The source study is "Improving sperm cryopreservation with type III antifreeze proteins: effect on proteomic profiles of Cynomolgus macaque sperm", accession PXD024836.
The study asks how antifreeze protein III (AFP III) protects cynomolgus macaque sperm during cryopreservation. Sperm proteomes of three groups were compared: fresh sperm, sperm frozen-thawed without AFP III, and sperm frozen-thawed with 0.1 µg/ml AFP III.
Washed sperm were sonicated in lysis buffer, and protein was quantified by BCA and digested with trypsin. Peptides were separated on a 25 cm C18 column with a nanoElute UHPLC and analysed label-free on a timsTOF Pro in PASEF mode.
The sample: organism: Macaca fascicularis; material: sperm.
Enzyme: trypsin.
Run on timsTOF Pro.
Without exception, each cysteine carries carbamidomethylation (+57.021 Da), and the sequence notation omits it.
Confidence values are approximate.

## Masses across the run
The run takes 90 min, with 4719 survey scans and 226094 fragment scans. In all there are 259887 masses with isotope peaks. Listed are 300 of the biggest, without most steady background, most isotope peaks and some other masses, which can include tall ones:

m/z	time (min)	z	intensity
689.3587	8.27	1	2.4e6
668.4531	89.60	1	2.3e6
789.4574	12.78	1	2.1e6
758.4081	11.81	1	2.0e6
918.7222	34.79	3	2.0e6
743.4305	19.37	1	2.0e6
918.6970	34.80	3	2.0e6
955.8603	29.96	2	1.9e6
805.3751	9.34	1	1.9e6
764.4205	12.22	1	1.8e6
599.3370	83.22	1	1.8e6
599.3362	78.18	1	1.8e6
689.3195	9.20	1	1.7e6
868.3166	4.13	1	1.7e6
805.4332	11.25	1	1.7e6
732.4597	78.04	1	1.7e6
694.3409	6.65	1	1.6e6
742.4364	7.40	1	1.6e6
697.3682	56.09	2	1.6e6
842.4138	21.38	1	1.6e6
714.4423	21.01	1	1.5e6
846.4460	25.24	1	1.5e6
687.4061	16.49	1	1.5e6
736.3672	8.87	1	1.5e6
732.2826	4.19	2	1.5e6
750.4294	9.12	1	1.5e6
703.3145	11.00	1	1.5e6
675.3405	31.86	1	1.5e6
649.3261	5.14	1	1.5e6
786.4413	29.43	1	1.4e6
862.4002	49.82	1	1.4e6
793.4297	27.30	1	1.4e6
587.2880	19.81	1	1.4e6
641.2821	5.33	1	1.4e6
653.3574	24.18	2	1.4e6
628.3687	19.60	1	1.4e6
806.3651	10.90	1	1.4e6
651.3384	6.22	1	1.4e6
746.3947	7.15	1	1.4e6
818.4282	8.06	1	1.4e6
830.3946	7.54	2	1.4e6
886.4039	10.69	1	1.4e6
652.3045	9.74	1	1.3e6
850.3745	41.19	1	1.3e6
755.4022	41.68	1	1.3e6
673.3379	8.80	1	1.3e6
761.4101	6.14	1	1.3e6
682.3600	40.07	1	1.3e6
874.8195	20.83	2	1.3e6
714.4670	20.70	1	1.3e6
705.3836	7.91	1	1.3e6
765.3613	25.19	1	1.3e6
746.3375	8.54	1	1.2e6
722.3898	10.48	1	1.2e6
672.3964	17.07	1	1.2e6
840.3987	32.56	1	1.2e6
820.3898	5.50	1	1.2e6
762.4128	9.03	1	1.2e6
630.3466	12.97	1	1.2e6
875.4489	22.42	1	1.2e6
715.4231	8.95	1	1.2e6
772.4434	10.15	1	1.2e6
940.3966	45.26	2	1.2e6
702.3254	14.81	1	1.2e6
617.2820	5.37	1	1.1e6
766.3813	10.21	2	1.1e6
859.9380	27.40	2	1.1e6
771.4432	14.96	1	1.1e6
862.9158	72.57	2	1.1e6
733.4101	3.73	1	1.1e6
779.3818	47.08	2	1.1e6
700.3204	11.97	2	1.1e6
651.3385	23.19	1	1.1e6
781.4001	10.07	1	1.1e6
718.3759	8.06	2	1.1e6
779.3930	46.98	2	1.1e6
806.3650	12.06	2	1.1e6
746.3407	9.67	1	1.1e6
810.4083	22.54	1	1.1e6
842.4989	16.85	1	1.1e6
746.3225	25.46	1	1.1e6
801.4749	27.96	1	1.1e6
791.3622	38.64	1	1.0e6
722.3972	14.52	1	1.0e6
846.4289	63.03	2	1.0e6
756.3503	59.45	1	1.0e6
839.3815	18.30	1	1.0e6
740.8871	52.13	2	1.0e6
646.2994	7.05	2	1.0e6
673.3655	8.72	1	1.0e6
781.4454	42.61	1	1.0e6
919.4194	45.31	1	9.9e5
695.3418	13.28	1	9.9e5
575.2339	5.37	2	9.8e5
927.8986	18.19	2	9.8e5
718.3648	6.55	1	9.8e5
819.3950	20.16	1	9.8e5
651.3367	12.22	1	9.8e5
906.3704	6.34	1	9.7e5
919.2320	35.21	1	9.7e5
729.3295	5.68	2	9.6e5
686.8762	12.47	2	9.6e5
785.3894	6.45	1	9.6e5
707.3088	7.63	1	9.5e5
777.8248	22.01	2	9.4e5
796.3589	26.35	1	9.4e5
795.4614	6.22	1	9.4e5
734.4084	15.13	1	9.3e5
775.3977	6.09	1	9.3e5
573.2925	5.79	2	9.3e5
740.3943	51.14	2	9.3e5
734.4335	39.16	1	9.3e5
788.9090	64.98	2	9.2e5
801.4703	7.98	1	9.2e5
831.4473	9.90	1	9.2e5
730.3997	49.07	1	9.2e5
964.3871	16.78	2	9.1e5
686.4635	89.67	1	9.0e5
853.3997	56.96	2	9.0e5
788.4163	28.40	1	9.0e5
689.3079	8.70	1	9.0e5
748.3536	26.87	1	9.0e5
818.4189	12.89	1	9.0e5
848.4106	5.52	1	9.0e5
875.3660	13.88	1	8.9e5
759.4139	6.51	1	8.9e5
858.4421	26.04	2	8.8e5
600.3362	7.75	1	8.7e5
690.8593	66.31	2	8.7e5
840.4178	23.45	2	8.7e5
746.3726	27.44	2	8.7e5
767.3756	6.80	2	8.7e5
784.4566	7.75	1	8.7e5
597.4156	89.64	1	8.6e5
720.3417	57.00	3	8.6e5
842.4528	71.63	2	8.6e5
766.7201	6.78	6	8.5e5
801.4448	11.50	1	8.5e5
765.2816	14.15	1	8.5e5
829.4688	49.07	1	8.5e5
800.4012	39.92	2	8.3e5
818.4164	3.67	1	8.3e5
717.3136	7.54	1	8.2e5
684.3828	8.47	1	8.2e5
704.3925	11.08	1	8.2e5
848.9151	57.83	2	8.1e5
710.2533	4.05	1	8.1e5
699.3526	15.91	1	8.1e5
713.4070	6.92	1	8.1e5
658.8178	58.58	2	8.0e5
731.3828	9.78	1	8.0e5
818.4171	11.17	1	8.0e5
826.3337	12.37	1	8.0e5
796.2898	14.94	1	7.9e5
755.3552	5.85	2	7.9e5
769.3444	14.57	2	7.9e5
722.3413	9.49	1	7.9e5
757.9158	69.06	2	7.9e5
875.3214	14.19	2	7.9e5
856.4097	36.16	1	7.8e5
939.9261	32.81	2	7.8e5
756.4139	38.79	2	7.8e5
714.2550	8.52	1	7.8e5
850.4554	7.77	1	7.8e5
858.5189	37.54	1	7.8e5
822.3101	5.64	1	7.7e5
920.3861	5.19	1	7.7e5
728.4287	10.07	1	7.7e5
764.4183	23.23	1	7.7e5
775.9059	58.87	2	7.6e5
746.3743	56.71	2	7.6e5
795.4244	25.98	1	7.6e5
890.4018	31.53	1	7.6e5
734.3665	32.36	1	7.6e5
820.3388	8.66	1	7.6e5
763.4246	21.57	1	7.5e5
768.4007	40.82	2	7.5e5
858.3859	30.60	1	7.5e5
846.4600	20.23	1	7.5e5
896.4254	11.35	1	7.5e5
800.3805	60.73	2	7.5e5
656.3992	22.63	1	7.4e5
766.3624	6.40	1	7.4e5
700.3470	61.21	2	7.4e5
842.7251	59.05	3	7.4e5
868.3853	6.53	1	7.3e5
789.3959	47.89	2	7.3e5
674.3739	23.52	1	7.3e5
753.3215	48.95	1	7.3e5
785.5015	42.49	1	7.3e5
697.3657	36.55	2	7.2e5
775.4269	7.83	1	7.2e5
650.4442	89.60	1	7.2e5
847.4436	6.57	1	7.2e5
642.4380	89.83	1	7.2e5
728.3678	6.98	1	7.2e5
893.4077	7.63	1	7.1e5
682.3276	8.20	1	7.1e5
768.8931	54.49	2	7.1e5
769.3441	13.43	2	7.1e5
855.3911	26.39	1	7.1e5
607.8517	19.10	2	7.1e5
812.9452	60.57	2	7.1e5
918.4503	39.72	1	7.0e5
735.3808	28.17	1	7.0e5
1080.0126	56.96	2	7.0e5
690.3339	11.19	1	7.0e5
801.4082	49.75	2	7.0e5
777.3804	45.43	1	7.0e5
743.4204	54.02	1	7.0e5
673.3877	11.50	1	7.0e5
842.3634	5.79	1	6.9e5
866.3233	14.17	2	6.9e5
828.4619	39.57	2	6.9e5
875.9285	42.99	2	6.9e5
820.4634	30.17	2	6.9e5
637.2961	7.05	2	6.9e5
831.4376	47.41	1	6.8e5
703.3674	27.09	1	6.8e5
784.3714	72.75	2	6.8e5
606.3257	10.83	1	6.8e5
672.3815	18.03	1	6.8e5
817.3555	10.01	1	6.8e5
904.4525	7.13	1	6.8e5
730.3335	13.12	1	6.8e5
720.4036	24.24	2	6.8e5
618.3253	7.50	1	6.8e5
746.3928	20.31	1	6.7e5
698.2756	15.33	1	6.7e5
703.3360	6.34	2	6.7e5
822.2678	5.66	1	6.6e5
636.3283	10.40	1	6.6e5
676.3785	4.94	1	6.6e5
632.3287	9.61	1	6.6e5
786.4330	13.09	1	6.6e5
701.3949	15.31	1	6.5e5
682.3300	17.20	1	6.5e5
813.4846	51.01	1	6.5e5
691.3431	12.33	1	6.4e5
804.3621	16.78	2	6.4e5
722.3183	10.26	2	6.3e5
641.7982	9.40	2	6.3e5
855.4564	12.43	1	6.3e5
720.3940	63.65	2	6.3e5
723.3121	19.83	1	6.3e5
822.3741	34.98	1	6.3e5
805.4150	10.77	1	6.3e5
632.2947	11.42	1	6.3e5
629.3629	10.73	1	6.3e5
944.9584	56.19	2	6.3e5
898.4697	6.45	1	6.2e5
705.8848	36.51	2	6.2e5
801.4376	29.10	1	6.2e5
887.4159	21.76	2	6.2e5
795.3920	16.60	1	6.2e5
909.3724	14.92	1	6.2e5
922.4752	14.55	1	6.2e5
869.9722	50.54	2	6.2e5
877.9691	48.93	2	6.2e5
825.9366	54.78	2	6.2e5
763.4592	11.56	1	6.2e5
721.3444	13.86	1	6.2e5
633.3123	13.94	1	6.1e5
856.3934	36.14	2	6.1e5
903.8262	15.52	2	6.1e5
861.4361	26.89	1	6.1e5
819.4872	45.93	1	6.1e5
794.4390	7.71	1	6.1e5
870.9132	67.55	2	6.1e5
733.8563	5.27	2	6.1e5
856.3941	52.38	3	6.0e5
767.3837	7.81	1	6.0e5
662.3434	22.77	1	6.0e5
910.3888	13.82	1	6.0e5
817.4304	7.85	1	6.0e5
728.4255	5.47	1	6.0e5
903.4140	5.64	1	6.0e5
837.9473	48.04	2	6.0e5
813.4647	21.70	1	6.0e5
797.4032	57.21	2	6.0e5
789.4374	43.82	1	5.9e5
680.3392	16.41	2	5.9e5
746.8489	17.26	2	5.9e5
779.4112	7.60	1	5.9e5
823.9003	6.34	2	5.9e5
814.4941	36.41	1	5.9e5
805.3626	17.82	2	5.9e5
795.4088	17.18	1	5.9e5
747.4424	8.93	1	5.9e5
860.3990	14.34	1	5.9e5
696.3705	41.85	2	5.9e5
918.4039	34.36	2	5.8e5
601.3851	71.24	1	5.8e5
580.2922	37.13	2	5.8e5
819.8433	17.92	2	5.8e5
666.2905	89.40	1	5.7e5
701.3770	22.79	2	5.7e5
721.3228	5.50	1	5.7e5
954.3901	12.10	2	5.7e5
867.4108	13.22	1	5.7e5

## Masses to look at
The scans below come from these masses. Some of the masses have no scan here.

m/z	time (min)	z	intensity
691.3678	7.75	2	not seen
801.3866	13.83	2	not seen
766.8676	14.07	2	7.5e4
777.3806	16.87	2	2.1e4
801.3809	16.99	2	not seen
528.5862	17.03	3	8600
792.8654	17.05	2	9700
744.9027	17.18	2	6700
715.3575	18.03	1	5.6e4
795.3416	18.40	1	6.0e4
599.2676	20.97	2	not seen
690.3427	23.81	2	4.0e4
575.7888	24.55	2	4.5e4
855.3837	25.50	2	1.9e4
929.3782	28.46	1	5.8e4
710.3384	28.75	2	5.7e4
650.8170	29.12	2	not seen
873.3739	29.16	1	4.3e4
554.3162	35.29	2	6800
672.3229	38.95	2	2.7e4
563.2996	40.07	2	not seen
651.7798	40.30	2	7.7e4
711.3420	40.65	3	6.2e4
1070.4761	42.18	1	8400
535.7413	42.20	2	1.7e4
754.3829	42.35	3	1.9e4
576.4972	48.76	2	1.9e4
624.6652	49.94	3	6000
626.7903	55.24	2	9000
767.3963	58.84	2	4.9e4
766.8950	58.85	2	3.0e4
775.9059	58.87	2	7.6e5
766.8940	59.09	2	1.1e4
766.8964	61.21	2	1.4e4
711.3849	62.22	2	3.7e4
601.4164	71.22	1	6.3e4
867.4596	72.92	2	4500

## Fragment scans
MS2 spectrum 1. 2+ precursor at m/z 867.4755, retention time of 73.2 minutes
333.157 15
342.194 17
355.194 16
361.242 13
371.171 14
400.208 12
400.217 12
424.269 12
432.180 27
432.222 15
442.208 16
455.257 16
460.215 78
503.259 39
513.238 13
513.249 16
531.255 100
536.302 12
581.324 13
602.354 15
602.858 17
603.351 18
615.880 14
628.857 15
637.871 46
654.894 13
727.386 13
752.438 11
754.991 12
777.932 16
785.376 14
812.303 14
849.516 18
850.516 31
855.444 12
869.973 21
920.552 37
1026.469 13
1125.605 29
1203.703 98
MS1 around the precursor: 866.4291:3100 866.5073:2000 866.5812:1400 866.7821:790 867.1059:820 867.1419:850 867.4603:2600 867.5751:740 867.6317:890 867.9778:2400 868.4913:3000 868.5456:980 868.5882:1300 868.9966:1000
Call: MVTGAAPVSATVLTFLR
Match confidence: very likely
Assigned peaks: 531.26 (b6); 1203.70 (y11); 460.22 (b5); 637.87 (y12++); 503.26 (a6); 920.55 (y8); 849.52 (y7); 602.86 (y11++ isotope); 513.25 (b6-H2O); 355.19 (internal APVS); 442.21 (b5-H2O); 628.86 (y12-H2O++); 602.35 (y11++); 371.17 (b4-H2O); 727.39 (b8); 752.44 (y15++)

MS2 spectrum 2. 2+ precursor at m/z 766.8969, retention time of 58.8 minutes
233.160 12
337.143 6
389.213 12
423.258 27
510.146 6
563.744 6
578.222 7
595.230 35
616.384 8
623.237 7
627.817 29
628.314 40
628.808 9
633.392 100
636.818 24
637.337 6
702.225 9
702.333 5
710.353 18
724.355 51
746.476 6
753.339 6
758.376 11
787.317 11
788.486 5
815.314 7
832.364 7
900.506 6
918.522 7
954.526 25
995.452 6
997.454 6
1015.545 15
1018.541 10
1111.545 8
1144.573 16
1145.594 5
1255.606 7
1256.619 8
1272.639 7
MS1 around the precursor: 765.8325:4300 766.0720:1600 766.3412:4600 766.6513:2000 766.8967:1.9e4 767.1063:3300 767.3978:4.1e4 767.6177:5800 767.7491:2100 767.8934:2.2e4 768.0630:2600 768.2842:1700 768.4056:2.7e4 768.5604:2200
Call: LFQED[-18.0106]DGIPLYLK
Match confidence: likely
Could also be: LFQEDD[-18.0106]GIPLYLK, long shot
The fragments leave the site open.
Assigned peaks, assuming the first: 633.39 (y5); 628.31 (y11-NH3++); 627.82 (y11-H2O++); 423.26 (y3); 636.82 (y11++); 710.35 (y12++); 1144.57 (y10); 1015.55 (y9); 233.16 (a2); 389.21 (b3); 787.32 (b7); 758.38 (precursor-NH3++); 1256.62 (b11-H2O isotope); 1272.64 (y11); 1255.61 (b11-H2O); 918.52 (y8); 746.48 (y6); 997.45 (b9); 900.51 (y8-H2O)

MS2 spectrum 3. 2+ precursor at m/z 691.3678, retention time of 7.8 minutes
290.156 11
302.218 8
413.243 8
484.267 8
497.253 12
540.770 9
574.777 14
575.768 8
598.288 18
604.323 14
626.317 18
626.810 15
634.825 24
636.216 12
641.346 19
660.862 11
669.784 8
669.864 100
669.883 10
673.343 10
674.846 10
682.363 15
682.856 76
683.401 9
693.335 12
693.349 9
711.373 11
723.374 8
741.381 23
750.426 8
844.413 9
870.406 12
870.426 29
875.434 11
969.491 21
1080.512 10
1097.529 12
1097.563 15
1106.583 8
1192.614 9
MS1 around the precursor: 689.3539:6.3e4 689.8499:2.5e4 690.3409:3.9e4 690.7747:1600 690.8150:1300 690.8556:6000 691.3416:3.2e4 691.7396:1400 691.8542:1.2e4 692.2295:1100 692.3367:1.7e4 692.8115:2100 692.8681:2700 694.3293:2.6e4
Call: LK[+43.0058]QVEHTLNEK
Match confidence: very likely
Assigned peaks: 682.86 (precursor-NH3++); 870.43 (y7); 634.83 (y10++); 741.38 (y6); 969.49 (y8); 641.35 (b5); 626.32 (y10-NH3++); 682.36 (precursor-H2O++); 604.32 (y5); 1080.51 (y9-NH3); 540.77 (y9-NH3++); 413.24 (b3); 723.37 (y6-H2O); 1106.58 (b9)

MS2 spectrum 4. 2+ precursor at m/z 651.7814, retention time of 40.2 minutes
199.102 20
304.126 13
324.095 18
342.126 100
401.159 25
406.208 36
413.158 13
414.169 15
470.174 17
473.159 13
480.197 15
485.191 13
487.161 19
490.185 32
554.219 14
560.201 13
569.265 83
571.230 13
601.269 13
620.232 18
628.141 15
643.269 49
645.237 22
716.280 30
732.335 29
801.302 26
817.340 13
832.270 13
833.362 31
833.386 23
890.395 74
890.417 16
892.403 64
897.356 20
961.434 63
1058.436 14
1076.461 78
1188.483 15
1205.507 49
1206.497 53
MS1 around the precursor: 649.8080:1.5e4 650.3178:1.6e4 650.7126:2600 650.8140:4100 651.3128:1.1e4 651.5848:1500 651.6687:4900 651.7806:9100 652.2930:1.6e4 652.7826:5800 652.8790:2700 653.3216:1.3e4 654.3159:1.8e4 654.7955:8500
Call: PEDAGTYYCVK
Match confidence: near certain
Assigned peaks: 342.13 (b3); 569.27 (y4); 1076.46 (y9); 890.40 (y7); 961.43 (y8); 1205.51 (y10); 643.27 (precursor-NH3++); 406.21 (y3); 716.28 (b7-H2O); 732.34 (y5); 833.39 (y6); 897.36 (b8); 487.16 (internal YYC); 324.10 (internal YC); 1188.48 (y10-NH3); 571.23 (b6); 413.16 (b4)

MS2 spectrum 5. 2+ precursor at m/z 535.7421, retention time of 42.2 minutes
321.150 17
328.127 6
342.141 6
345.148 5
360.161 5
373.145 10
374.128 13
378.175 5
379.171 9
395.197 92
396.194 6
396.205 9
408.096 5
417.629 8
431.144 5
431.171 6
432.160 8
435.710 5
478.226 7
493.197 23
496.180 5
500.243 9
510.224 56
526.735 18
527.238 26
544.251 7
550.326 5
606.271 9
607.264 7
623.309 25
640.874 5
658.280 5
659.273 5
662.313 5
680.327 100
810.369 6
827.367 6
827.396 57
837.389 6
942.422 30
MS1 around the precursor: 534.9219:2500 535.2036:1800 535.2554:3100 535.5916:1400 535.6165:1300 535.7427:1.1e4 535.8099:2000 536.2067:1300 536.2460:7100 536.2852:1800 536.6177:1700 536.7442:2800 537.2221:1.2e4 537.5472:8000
Call: QDFGLDGYR
Match confidence: near certain
Assigned peaks: 680.33 (y6); 395.20 (y3); 827.40 (y7); 510.22 (y4); 942.42 (y8); 623.31 (y5); 493.20 (y4-NH3); 526.74 (precursor-H2O++); 321.15 (y2-NH3); 374.13 (b3-NH3); 373.15 (b3-H2O); 810.37 (y7-NH3); 662.31 (y6-H2O); 378.18 (y3-NH3); 658.28 (b6-H2O)

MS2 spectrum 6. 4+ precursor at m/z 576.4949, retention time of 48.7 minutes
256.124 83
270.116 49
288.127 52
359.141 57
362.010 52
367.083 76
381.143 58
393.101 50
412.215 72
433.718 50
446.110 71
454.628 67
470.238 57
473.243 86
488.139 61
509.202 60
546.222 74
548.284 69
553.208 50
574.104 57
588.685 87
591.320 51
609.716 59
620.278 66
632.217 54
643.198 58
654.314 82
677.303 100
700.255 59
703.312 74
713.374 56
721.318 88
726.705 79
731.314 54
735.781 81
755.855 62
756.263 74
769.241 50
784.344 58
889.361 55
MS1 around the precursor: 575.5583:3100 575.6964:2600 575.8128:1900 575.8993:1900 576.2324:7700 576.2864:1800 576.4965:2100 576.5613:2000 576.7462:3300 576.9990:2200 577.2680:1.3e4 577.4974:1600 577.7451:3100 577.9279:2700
Call: unidentified

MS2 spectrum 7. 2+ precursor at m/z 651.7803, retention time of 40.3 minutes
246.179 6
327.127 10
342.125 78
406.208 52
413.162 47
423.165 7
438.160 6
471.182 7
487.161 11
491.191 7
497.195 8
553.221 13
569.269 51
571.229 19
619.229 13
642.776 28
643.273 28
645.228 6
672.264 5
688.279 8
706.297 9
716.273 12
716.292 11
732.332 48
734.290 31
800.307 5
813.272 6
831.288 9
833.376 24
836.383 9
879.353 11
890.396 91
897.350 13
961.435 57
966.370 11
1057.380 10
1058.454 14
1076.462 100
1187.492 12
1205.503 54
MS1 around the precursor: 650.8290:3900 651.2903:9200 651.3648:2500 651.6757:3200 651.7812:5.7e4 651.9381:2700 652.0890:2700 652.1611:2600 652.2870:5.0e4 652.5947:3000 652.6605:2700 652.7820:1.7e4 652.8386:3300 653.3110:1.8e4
The same precursor as scan 4 and at about the same time. Recurring here: that scan's y3, y4, y5, y6, y7, y8, y9 and y10.
Call: PEDAGTYYCVK
Match confidence: near certain
Assigned peaks: 1076.46 (y9); 890.40 (y7); 342.13 (b3); 961.44 (y8); 1205.50 (y10); 406.21 (y3); 569.27 (y4); 732.33 (y5); 413.16 (b4); 734.29 (b7); 643.27 (precursor-NH3++); 642.78 (precursor-H2O++); 833.38 (y6); 571.23 (b6); 1058.45 (y9-H2O); 897.35 (b8); 553.22 (b6-H2O); 716.27 (b7-H2O); 1187.49 (y10-H2O); 487.16 (internal YYC); 1057.38 (b9); 327.13 (internal YY); 706.30 (a7); 423.17 (internal YCV); 246.18 (y2)

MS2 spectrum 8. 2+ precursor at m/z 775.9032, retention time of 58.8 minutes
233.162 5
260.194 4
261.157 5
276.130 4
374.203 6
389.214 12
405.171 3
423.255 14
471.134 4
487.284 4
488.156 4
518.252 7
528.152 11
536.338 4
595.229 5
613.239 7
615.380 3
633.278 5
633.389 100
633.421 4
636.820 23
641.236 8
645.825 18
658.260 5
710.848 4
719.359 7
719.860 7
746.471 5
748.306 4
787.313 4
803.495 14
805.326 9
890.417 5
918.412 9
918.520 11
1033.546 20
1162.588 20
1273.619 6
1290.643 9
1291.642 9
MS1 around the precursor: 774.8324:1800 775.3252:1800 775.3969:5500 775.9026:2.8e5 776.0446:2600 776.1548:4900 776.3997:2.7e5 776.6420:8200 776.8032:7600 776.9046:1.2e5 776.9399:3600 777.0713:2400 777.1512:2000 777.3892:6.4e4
Call: LFQEDDGIPLYLK
Match confidence: near certain
Assigned peaks: 633.39 (y5); 636.82 (y11-H2O++); 1162.59 (y10); 1033.55 (y9); 645.83 (y11++); 803.50 (y7); 423.26 (y3); 389.21 (b3); 918.52 (y8); 1291.64 (y11 isotope); 805.33 (b7); 1290.64 (y11); 918.41 (b8); 719.86 (y12++ isotope); 719.36 (y12++); 518.25 (b4); 374.20 (internal PLY); 233.16 (a2); 261.16 (b2); 633.28 (b5); 890.42 (a8); 746.47 (y6); 487.28 (internal IPLY); 536.34 (y4); 710.85 (y12-NH3++); 276.13 (internal FQ); 748.31 (b6); 787.31 (b7-H2O); 260.19 (y2); 488.16 (internal QEDD); 405.17 (internal FQE)

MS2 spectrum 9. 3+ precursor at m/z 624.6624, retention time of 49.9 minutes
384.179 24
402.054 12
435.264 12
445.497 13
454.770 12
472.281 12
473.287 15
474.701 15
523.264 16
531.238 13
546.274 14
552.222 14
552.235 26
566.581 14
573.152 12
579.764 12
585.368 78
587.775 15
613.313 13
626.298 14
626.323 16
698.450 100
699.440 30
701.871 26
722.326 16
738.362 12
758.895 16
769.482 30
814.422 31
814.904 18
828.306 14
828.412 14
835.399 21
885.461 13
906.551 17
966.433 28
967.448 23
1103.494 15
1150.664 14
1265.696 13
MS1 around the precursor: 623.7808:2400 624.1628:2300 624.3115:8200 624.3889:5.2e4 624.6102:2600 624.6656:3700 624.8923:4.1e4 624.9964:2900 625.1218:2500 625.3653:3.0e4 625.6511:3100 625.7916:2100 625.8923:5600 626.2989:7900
Call: NIQNHDIMHAIISPLR
Match confidence: near certain
Assigned peaks: 698.45 (y6); 585.37 (y5); 814.42 (y14-NH3++); 769.48 (y7); 966.43 (b8); 701.87 (y12++); 835.40 (b7); 906.55 (y8); 722.33 (b6); 758.90 (y13++); 1103.49 (b9); 587.78 (b10++); 1150.66 (y10); 1265.70 (y11); 472.28 (y4); 435.26 (internal HAII)

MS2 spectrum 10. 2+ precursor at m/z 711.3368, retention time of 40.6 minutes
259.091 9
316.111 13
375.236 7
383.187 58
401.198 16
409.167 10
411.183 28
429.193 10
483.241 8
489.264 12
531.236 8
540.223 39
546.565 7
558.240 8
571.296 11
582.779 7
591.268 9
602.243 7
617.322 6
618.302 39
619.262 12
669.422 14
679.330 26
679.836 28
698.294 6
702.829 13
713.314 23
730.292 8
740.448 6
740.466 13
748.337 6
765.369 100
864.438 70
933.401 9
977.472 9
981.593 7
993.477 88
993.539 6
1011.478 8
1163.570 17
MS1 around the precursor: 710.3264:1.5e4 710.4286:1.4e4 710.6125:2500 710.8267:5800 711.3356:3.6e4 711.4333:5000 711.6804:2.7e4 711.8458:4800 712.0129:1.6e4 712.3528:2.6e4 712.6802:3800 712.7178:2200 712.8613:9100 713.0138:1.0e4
Call: EEGIEVFEDQVK
Match confidence: near certain
Assigned peaks: 765.37 (y6); 993.48 (y8); 864.44 (y7); 383.19 (y6++); 618.30 (y5); 540.22 (b5-H2O); 411.18 (b4-H2O); 1163.57 (y10); 401.20 (a4); 702.83 (precursor-NH3++); 316.11 (b3); 489.26 (y4); 429.19 (b4); 933.40 (b8); 259.09 (b2); 558.24 (b5); 748.34 (y6-NH3)

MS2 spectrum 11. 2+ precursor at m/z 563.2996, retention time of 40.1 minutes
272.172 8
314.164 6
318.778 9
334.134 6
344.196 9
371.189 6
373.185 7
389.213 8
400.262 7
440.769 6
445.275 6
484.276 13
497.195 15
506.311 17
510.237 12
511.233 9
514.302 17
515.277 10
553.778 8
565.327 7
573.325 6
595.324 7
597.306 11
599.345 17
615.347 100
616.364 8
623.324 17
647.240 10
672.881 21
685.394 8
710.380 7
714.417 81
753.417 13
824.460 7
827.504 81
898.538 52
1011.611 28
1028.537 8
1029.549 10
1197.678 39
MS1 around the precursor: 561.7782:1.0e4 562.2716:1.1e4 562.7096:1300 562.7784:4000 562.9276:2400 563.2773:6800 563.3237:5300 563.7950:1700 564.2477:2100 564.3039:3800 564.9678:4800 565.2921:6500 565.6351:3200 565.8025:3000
Call: PGFAHLAGLDK
Match confidence: very likely
Assigned peaks: 623.32 (b6); 599.35 (y6-NH3); 753.42 (y7); 510.24 (b5); 1029.55 (y10 isotope); 1028.54 (y10); 616.36 (y6); 824.46 (y8); 373.19 (b4)

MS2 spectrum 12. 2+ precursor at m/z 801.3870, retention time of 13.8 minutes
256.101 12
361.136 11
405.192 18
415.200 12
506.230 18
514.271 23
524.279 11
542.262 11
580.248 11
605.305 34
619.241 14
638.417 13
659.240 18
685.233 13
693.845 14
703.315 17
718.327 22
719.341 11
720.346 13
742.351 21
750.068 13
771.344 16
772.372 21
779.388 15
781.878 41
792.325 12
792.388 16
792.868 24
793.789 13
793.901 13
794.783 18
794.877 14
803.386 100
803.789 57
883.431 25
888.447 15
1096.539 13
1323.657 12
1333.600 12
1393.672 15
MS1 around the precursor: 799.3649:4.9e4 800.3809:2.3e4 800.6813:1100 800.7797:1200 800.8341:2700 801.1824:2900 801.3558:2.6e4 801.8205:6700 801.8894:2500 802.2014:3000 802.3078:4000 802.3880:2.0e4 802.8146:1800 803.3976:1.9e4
Call: HAAYVNNLNVTEEK
Match confidence: very likely
Assigned peaks: 605.31 (y5); 883.43 (b8); 792.87 (precursor-NH3++); 514.27 (a5); 405.19 (y3); 792.39 (precursor-H2O++); 1393.67 (y12); 1096.54 (b10); 542.26 (b5); 719.34 (b13-H2O++)

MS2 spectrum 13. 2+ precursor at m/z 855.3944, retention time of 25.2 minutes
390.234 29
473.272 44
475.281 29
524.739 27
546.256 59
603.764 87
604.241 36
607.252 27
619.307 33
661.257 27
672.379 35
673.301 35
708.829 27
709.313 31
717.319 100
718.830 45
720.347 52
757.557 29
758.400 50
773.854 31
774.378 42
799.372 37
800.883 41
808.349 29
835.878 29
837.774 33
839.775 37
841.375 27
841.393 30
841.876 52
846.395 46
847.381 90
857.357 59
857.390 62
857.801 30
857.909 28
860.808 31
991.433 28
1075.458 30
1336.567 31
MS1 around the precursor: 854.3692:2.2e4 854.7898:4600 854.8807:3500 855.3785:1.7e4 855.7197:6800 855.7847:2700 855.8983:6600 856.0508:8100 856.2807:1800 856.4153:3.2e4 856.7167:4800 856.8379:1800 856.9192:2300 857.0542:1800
Call: YILNDTGCHYVGAAR
Match confidence: toss-up
Assigned peaks: 717.32 (y13++); 603.76 (y11++); 546.26 (y10++); 720.35 (b6); 846.40 (precursor-H2O++); 473.27 (y5); 619.31 (b5); 773.85 (y14++); 1336.57 (b11); 390.23 (b3); 708.83 (y13-NH3++)

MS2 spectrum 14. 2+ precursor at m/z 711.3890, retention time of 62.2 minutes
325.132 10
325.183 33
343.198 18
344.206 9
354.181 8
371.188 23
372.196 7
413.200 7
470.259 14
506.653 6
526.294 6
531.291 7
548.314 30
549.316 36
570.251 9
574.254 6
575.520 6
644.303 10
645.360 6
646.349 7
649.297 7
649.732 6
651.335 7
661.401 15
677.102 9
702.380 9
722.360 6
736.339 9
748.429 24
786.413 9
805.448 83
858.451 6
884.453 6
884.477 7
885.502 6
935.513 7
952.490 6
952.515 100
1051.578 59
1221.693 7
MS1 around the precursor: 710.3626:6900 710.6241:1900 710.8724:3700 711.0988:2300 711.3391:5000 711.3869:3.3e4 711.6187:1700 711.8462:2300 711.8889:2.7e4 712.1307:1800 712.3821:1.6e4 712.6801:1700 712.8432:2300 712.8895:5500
Call: EAGIVFGSLPIYR
Match confidence: near certain
Assigned peaks: 952.52 (y8); 805.45 (y7); 1051.58 (y9); 548.31 (y4); 748.43 (y6); 371.19 (b4); 661.40 (y5); 470.26 (b5); 702.38 (precursor-H2O++); 1221.69 (y11); 531.29 (y4-NH3); 526.29 (y9++)

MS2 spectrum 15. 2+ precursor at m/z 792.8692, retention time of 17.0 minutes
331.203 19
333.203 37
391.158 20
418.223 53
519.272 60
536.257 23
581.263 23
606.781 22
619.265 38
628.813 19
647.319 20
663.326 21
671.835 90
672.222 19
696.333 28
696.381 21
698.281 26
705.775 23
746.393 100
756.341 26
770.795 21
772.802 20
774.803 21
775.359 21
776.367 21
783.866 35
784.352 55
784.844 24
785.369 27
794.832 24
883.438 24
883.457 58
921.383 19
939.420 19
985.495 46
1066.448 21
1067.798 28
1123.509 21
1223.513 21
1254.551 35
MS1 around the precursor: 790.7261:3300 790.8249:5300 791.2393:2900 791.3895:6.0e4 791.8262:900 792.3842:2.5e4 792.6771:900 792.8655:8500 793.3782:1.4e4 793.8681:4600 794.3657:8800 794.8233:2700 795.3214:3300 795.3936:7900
Call: [-17.0265]-QMPNFTHVQTSPSK
Match confidence: very likely
Assigned peaks: 746.39 (y7); 671.84 (y12++); 519.27 (y5); 883.46 (y8); 784.35 (precursor-NH3++); 418.22 (y4); 619.27 (b11-NH3++); 1254.55 (b11); 783.87 (precursor-H2O++); 663.33 (y12-NH3++); 1066.45 (b9); 647.32 (y6); 331.20 (y3); 921.38 (b8-NH3)

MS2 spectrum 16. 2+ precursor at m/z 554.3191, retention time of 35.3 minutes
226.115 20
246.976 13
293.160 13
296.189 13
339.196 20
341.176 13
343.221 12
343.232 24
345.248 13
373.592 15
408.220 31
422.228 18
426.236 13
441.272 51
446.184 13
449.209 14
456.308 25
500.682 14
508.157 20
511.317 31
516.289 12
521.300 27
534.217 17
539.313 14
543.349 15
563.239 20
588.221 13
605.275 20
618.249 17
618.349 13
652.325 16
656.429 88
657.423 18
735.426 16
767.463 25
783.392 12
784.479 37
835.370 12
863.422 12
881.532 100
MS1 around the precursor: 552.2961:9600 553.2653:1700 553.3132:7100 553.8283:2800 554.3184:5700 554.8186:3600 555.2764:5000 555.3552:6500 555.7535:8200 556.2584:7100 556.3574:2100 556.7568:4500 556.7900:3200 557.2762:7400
Call: PEPQISIPVK
Match confidence: near certain
Assigned peaks: 881.53 (y8); 656.43 (y6); 441.27 (y8++); 784.48 (y7); 456.31 (y4); 767.46 (y7-NH3); 343.23 (y3); 652.33 (b6); 543.35 (y5); 539.31 (internal PQISI)

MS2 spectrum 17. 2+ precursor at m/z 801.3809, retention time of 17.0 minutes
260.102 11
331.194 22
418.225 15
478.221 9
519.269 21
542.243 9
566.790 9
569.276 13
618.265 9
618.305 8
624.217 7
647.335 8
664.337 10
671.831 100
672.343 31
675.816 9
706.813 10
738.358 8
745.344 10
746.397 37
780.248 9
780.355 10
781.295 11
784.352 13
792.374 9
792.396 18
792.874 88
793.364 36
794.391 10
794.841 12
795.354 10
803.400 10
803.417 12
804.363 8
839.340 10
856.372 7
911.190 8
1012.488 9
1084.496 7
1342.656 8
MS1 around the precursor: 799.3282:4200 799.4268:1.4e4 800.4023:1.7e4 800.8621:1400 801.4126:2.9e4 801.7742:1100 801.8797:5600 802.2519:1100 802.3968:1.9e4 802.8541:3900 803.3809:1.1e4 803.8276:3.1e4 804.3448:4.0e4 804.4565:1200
Compared with scan 15, this peptide measures about 17.02 Da heavier. Shared peaks include that scan's y3, y4, y5, y7 and y12++.
Call: QMPNFTHVQTSPSK
Match confidence: near certain
Assigned peaks: 671.83 (y12++); 792.87 (precursor-NH3++); 746.40 (y7); 331.19 (y3); 519.27 (y5); 418.23 (y4); 260.10 (b2); 839.34 (b7-NH3); 542.24 (b9++); 618.27 (b5); 478.22 (b8++); 675.82 (b12-H2O++); 792.37 (precursor-H2O++); 1342.66 (y12); 647.34 (y6); 856.37 (b7)

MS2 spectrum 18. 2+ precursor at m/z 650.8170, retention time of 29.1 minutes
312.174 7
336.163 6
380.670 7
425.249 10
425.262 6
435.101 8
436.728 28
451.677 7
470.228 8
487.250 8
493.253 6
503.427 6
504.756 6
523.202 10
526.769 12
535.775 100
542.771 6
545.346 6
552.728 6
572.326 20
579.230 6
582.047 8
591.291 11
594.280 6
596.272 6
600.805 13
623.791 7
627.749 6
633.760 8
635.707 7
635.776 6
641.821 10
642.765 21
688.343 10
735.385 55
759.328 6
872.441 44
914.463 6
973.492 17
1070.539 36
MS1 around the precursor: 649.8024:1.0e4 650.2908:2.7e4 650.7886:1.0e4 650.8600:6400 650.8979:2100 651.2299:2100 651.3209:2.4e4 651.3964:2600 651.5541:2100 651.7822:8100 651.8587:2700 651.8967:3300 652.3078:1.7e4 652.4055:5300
Call: TEPTHYFIHR
Match confidence: near certain
Assigned peaks: 535.78 (y8++); 735.39 (y5); 872.44 (y6); 1070.54 (y8); 436.73 (y6++); 572.33 (y4); 973.49 (y7); 526.77 (y8-H2O++); 591.29 (y9-H2O++); 641.82 (precursor-H2O++); 487.25 (y7++); 312.17 (y2); 336.16 (internal PTH); 425.26 (y3)

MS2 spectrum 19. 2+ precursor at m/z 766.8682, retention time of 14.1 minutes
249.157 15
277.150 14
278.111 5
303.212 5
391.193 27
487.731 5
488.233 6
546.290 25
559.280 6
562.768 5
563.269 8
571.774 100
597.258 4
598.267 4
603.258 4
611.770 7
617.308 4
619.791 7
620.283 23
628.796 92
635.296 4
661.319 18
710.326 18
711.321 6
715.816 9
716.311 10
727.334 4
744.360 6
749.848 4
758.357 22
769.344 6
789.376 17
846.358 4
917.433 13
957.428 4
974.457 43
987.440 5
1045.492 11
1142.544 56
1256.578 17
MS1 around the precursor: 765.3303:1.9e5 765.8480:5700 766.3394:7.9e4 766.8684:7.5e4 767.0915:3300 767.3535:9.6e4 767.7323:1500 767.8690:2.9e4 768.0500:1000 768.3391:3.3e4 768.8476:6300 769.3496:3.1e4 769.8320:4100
Call: LYNPAGQQDQDRK
Match confidence: near certain
Assigned peaks: 571.77 (y10++); 628.80 (y11++); 1142.54 (y10); 974.46 (y8); 391.19 (b3); 546.29 (y4); 620.28 (y11-NH3++); 758.36 (precursor-NH3++); 661.32 (y5); 710.33 (y12++); 789.38 (y6); 1256.58 (y11); 249.16 (a2); 277.15 (b2); 917.43 (y7); 1045.49 (y9); 619.79 (y11-H2O++); 744.36 (b7); 488.23 (y8++ isotope); 559.28 (b5); 487.73 (y8++); 303.21 (y2); 987.44 (b9); 562.77 (y10-H2O++); 278.11 (internal YN); 957.43 (y8-NH3); 727.33 (b7-NH3); 597.26 (internal PAGQQD)

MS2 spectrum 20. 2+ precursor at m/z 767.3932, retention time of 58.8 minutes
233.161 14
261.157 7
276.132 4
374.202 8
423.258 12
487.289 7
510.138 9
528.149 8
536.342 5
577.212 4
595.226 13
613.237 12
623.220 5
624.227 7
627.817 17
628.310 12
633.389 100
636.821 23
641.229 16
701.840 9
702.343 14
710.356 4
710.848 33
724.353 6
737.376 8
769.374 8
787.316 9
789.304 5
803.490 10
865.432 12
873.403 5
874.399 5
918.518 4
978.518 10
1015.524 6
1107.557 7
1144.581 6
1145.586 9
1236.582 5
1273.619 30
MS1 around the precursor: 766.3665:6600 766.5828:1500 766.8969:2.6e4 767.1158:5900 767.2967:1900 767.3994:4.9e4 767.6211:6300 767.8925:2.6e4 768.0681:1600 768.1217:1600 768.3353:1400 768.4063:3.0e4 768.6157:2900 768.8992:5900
Compared with scan 8, the neutral mass is about 17.02 Da lighter. The peaks in common include that scan's b2, y3, y4, y5, y7 and y8. Moved by the same mass, divided by the ion's charge: scan 8's y11 to 1273.62, y12++ to 710.85.
Call: LFQ[-17.0265]EDDGIPLYLK
Match confidence: likely
Assigned peaks: 633.39 (y5); 710.85 (y12++); 1273.62 (y11); 702.34 (y12-NH3++); 233.16 (a2); 423.26 (y3); 628.31 (y11-H2O++); 803.49 (y7); 701.84 (y12-H2O++); 374.20 (internal PLY); 487.29 (internal IPLY); 261.16 (b2); 1144.58 (y10-H2O); 1015.52 (y9-H2O); 536.34 (y4); 918.52 (y8)

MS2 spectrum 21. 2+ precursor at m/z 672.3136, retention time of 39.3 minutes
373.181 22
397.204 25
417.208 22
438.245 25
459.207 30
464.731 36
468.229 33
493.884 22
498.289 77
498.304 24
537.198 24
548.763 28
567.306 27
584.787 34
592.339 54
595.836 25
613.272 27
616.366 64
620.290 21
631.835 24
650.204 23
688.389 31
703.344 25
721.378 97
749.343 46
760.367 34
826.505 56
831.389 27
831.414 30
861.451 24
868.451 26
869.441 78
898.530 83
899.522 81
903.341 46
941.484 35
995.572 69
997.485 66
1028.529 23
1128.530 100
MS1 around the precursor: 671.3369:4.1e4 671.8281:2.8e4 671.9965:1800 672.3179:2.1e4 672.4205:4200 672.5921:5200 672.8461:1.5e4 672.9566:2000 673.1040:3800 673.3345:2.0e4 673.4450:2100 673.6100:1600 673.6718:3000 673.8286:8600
Call: SQMEFEAQVFK
Match confidence: near certain
Assigned peaks: 1128.53 (y9); 721.38 (y6); 997.49 (y8); 592.34 (y5); 868.45 (y7); 537.20 (internal MEFE); 620.29 (y10-NH3++)

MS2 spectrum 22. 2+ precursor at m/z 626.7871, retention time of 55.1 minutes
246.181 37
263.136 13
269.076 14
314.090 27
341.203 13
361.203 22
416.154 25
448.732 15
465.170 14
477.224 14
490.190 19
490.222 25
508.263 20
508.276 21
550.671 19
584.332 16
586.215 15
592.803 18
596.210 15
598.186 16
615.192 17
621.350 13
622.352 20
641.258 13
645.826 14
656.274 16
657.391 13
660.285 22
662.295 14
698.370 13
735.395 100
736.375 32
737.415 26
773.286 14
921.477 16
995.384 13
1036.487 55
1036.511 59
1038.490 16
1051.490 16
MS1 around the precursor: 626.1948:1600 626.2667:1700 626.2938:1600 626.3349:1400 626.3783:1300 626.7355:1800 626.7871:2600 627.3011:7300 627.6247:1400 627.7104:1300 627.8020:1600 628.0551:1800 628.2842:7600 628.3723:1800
Call: SEDWNIFDVK
Match confidence: near certain
Assigned peaks: 735.40 (y6); 1036.51 (y8); 246.18 (y2); 314.09 (b3-H2O); 416.15 (internal DWN); 361.20 (y3); 508.28 (y4); 615.19 (b5-NH3); 921.48 (y7); 621.35 (y5)

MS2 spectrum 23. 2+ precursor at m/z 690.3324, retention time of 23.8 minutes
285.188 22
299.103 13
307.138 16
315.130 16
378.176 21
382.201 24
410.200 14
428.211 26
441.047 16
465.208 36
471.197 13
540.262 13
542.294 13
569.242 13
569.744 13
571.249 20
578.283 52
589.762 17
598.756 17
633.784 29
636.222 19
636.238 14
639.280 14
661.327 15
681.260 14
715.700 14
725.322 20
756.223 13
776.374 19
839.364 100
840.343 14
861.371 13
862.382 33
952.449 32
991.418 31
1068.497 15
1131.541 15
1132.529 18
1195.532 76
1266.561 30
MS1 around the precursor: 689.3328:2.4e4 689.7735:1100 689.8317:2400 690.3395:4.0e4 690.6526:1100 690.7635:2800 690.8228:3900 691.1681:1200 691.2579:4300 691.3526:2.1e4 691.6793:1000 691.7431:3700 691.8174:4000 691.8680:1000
Call: IAGADINM[+15.9949]LSACK
Match confidence: near certain
Assigned peaks: 839.36 (y7); 1195.53 (y11); 578.28 (y5); 465.21 (y4); 952.45 (y8); 1266.56 (y12); 633.78 (y12++); 428.21 (b5); 378.18 (y3); 725.32 (y6); 589.76 (y11-NH3++); 307.14 (y2); 661.33 (y6-CH4SO); 410.20 (b5-H2O)

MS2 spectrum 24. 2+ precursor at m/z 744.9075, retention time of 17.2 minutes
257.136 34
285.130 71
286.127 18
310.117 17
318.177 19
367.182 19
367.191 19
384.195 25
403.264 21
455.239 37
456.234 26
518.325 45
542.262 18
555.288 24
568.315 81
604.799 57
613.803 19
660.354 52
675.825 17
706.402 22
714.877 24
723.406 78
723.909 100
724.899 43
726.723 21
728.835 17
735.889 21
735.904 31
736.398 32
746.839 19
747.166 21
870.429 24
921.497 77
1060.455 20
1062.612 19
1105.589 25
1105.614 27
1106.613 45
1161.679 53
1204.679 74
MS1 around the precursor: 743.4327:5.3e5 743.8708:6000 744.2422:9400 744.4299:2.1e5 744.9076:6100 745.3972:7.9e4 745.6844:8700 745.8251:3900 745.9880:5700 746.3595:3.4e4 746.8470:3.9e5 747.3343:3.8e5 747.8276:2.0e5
Call: HFVALSTNTTK[+43.0058]VK
Match confidence: long shot
Assigned peaks: 568.32 (b5); 921.50 (y8); 1204.68 (y11); 285.13 (b2); 518.33 (y4); 455.24 (b4); 257.14 (a2); 736.40 (precursor-NH3++); 735.90 (precursor-H2O++); 1105.61 (y10); 384.20 (b3); 870.43 (b8); 318.18 (internal FVA); 613.80 (b11-NH3++)

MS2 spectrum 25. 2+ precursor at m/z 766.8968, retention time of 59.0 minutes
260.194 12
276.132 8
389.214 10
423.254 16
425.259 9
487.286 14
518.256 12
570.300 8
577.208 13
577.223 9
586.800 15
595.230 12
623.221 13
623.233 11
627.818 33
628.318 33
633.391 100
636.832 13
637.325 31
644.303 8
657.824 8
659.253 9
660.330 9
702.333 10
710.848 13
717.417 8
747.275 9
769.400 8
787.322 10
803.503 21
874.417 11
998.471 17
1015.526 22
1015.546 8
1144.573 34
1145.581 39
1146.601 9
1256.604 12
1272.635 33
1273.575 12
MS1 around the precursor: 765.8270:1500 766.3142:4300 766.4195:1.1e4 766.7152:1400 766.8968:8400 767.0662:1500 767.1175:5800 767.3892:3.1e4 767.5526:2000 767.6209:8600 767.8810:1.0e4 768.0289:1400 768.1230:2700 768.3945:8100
Call: LFQED[-18.0106]DGIPLYLK
Match confidence: toss-up
Could also be: LFQEDD[-18.0106]GIPLYLK, toss-up
The fragments leave the site open.
Assigned peaks, assuming the first: 633.39 (y5); 1145.58 (y10 isotope); 1144.57 (y10); 628.32 (y11-NH3++); 1272.64 (y11); 627.82 (y11-H2O++); 803.50 (y7); 423.25 (y3); 487.29 (internal IPLY); 636.83 (y11++); 260.19 (y2); 518.26 (b4); 1273.58 (b11); 389.21 (b3); 787.32 (b7); 276.13 (internal FQ); 1015.55 (y9)

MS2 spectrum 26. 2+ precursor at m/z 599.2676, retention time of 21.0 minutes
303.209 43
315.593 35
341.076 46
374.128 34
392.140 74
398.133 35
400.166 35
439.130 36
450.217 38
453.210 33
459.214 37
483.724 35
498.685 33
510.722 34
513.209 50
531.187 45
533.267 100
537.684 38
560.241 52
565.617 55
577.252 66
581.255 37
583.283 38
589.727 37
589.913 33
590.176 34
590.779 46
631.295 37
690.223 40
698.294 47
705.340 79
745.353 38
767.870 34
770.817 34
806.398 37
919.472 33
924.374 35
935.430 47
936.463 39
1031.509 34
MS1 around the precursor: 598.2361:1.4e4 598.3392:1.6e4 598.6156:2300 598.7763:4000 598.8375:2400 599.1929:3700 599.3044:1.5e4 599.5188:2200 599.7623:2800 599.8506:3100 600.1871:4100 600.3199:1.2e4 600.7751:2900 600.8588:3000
Call: FDETTADDRK
Match confidence: near certain
Assigned peaks: 533.27 (y4); 705.34 (y6); 392.14 (b3); 935.43 (y8); 303.21 (y2); 459.21 (y8-H2O++); 806.40 (y7); 374.13 (b3-H2O)

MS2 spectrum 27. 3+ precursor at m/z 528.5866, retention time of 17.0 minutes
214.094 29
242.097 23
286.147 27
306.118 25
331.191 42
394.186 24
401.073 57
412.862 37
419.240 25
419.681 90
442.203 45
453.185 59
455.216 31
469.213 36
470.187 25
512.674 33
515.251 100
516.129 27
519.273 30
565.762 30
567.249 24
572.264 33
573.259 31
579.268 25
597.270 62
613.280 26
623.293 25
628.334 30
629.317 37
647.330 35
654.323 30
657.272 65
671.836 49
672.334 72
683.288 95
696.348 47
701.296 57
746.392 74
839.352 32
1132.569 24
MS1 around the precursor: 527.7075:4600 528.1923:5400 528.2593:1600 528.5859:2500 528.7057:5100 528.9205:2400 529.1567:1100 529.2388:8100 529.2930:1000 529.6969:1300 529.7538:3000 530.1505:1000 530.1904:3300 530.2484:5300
Call: no confident match

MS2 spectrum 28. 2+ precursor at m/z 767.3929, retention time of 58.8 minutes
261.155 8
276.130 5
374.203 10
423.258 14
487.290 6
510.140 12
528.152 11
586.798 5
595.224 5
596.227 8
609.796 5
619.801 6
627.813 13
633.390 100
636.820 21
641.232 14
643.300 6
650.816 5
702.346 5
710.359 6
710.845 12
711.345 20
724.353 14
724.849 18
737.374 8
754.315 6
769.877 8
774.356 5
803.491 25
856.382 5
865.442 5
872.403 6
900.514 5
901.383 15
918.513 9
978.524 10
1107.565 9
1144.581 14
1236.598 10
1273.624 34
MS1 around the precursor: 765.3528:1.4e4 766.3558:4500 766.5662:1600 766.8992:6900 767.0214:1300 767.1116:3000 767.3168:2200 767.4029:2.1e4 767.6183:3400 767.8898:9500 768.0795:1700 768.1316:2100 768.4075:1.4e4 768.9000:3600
Relative to scan 8, this peptide measures about 17.02 Da lighter. Recurring here: scan 8's b2, y3, y5, y7 and y8. Moved by the same mass, divided by the ion's charge: that scan's b8 to 901.38, y11 to 1273.62, y12++ to 710.85.
Call: LFQ[-17.0265]EDDGIPLYLK
Match confidence: likely
Assigned peaks: 633.39 (y5); 1273.62 (y11); 803.49 (y7); 711.35 (y12++ isotope); 901.38 (b8); 1144.58 (y10-H2O); 423.26 (y3); 710.85 (y12++); 374.20 (internal PLY); 918.51 (y8); 261.16 (b2); 702.35 (y12-NH3++); 900.51 (y8-H2O)

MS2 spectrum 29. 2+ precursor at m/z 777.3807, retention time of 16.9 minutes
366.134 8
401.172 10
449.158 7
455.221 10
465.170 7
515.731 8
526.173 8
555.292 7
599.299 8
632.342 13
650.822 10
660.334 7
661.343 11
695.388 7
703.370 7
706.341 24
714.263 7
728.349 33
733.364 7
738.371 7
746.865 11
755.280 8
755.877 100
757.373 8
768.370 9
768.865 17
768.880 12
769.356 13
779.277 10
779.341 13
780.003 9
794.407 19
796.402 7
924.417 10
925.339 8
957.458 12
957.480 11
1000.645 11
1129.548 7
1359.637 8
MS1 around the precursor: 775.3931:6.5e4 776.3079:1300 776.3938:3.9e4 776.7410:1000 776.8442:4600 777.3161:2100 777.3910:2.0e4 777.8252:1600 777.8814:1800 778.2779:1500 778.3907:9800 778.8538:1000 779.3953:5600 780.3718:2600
Call: [+43.0058]-VPNDKYYGAQTVR
Match confidence: long shot
Could also be: VPNDK[+43.0058]YYGAQTVR, long shot
The fragments leave the site open.
Assigned peaks, assuming the first: 706.34 (y12++); 794.41 (y7); 768.88 (precursor-NH3++); 957.48 (y8); 768.37 (precursor-H2O++)

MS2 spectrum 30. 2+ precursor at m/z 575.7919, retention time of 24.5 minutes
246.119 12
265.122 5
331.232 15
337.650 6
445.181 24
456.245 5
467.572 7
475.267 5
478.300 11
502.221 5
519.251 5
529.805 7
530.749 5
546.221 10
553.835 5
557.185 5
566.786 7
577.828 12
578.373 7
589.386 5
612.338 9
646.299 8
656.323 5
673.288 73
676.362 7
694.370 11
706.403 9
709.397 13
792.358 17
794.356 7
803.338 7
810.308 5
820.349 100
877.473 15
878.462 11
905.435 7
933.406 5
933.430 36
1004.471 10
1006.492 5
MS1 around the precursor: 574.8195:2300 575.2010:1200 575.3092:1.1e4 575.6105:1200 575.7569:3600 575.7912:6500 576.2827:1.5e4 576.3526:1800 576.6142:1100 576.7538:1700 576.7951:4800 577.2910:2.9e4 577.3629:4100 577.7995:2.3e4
Call: not identified

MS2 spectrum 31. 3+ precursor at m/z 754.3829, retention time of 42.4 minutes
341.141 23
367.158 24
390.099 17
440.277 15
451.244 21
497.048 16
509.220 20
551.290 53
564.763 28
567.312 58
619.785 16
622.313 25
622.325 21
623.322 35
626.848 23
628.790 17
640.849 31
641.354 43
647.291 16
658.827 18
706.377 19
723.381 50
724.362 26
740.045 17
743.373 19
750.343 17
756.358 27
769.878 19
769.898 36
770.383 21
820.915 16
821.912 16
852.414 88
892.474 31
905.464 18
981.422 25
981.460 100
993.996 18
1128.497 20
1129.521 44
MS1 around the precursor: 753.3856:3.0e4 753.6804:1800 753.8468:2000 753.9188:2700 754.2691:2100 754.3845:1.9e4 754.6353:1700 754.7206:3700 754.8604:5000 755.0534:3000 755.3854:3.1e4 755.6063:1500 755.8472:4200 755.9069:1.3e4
Call: IKEEHLAALQFEETATQFR
Match confidence: very likely
Assigned peaks: 981.46 (y8); 852.41 (y7); 567.31 (b10++); 551.29 (y4); 723.38 (y6); 641.35 (b11++ isotope); 769.90 (b13++); 640.85 (b11++); 892.47 (b8); 564.76 (y9++); 756.36 (y13++); 622.33 (y5); 628.79 (y10++); 619.79 (y10-H2O++)

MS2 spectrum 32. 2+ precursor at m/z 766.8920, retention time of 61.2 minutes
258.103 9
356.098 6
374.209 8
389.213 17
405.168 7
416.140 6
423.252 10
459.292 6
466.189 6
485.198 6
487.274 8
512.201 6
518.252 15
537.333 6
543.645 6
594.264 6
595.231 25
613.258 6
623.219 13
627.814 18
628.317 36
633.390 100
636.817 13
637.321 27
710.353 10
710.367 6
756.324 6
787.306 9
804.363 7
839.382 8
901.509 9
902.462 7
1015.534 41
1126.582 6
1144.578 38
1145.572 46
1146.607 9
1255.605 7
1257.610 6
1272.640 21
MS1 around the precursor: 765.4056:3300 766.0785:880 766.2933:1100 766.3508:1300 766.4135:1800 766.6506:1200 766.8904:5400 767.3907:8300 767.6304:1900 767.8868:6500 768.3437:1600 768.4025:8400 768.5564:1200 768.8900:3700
Call: LFQED[-18.0106]DGIPLYLK
Match confidence: toss-up
Could also be: LFQEDD[-18.0106]GIPLYLK, toss-up
The fragments leave the site open.
Assigned peaks, assuming the first: 633.39 (y5); 1145.57 (y10 isotope); 1015.53 (y9); 1144.58 (y10); 628.32 (y11-NH3++); 1272.64 (y11); 627.81 (y11-H2O++); 389.21 (b3); 518.25 (b4); 636.82 (y11++); 423.25 (y3); 787.31 (b7); 258.10 (internal QE); 901.51 (y8-NH3); 1255.61 (b11-H2O); 710.37 (y12++); 1126.58 (y10-H2O)

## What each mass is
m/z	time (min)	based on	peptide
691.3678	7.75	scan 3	LK[+43.0058]QVEHTLNEK
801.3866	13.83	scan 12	HAAYVNNLNVTEEK
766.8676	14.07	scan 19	LYNPAGQQDQDRK
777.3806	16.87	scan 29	[+43.0058]-VPNDKYYGAQTVR (only a guess)
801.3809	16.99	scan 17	QMPNFTHVQTSPSK
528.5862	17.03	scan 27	unknown
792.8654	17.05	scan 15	[-17.0265]-QMPNFTHVQTSPSK
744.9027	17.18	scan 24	HFVALSTNTTK[+43.0058]VK (only a guess)
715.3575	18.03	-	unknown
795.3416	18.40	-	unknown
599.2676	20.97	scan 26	FDETTADDRK
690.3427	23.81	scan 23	IAGADINM[+15.9949]LSACK
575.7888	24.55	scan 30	unknown
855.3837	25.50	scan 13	YILNDTGCHYVGAAR (only a guess)
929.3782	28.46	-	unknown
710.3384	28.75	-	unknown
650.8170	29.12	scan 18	TEPTHYFIHR
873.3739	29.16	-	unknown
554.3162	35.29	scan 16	PEPQISIPVK
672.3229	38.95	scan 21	SQMEFEAQVFK
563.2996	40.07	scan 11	PGFAHLAGLDK
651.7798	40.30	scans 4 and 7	PEDAGTYYCVK
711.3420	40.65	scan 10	EEGIEVFEDQVK
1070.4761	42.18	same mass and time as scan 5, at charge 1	QDFGLDGYR
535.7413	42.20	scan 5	QDFGLDGYR
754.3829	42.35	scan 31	IKEEHLAALQFEETATQFR
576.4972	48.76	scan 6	unknown
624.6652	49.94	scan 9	NIQNHDIMHAIISPLR
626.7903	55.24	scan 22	SEDWNIFDVK
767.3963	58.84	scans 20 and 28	LFQ[-17.0265]EDDGIPLYLK (uncertain)
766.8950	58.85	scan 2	LFQED[-18.0106]DGIPLYLK (site uncertain)
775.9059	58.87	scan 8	LFQEDDGIPLYLK
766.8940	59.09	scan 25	LFQED[-18.0106]DGIPLYLK (site uncertain)
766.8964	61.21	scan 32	LFQED[-18.0106]DGIPLYLK (site uncertain)
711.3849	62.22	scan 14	EAGIVFGSLPIYR
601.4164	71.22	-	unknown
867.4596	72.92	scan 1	MVTGAAPVSATVLTFLR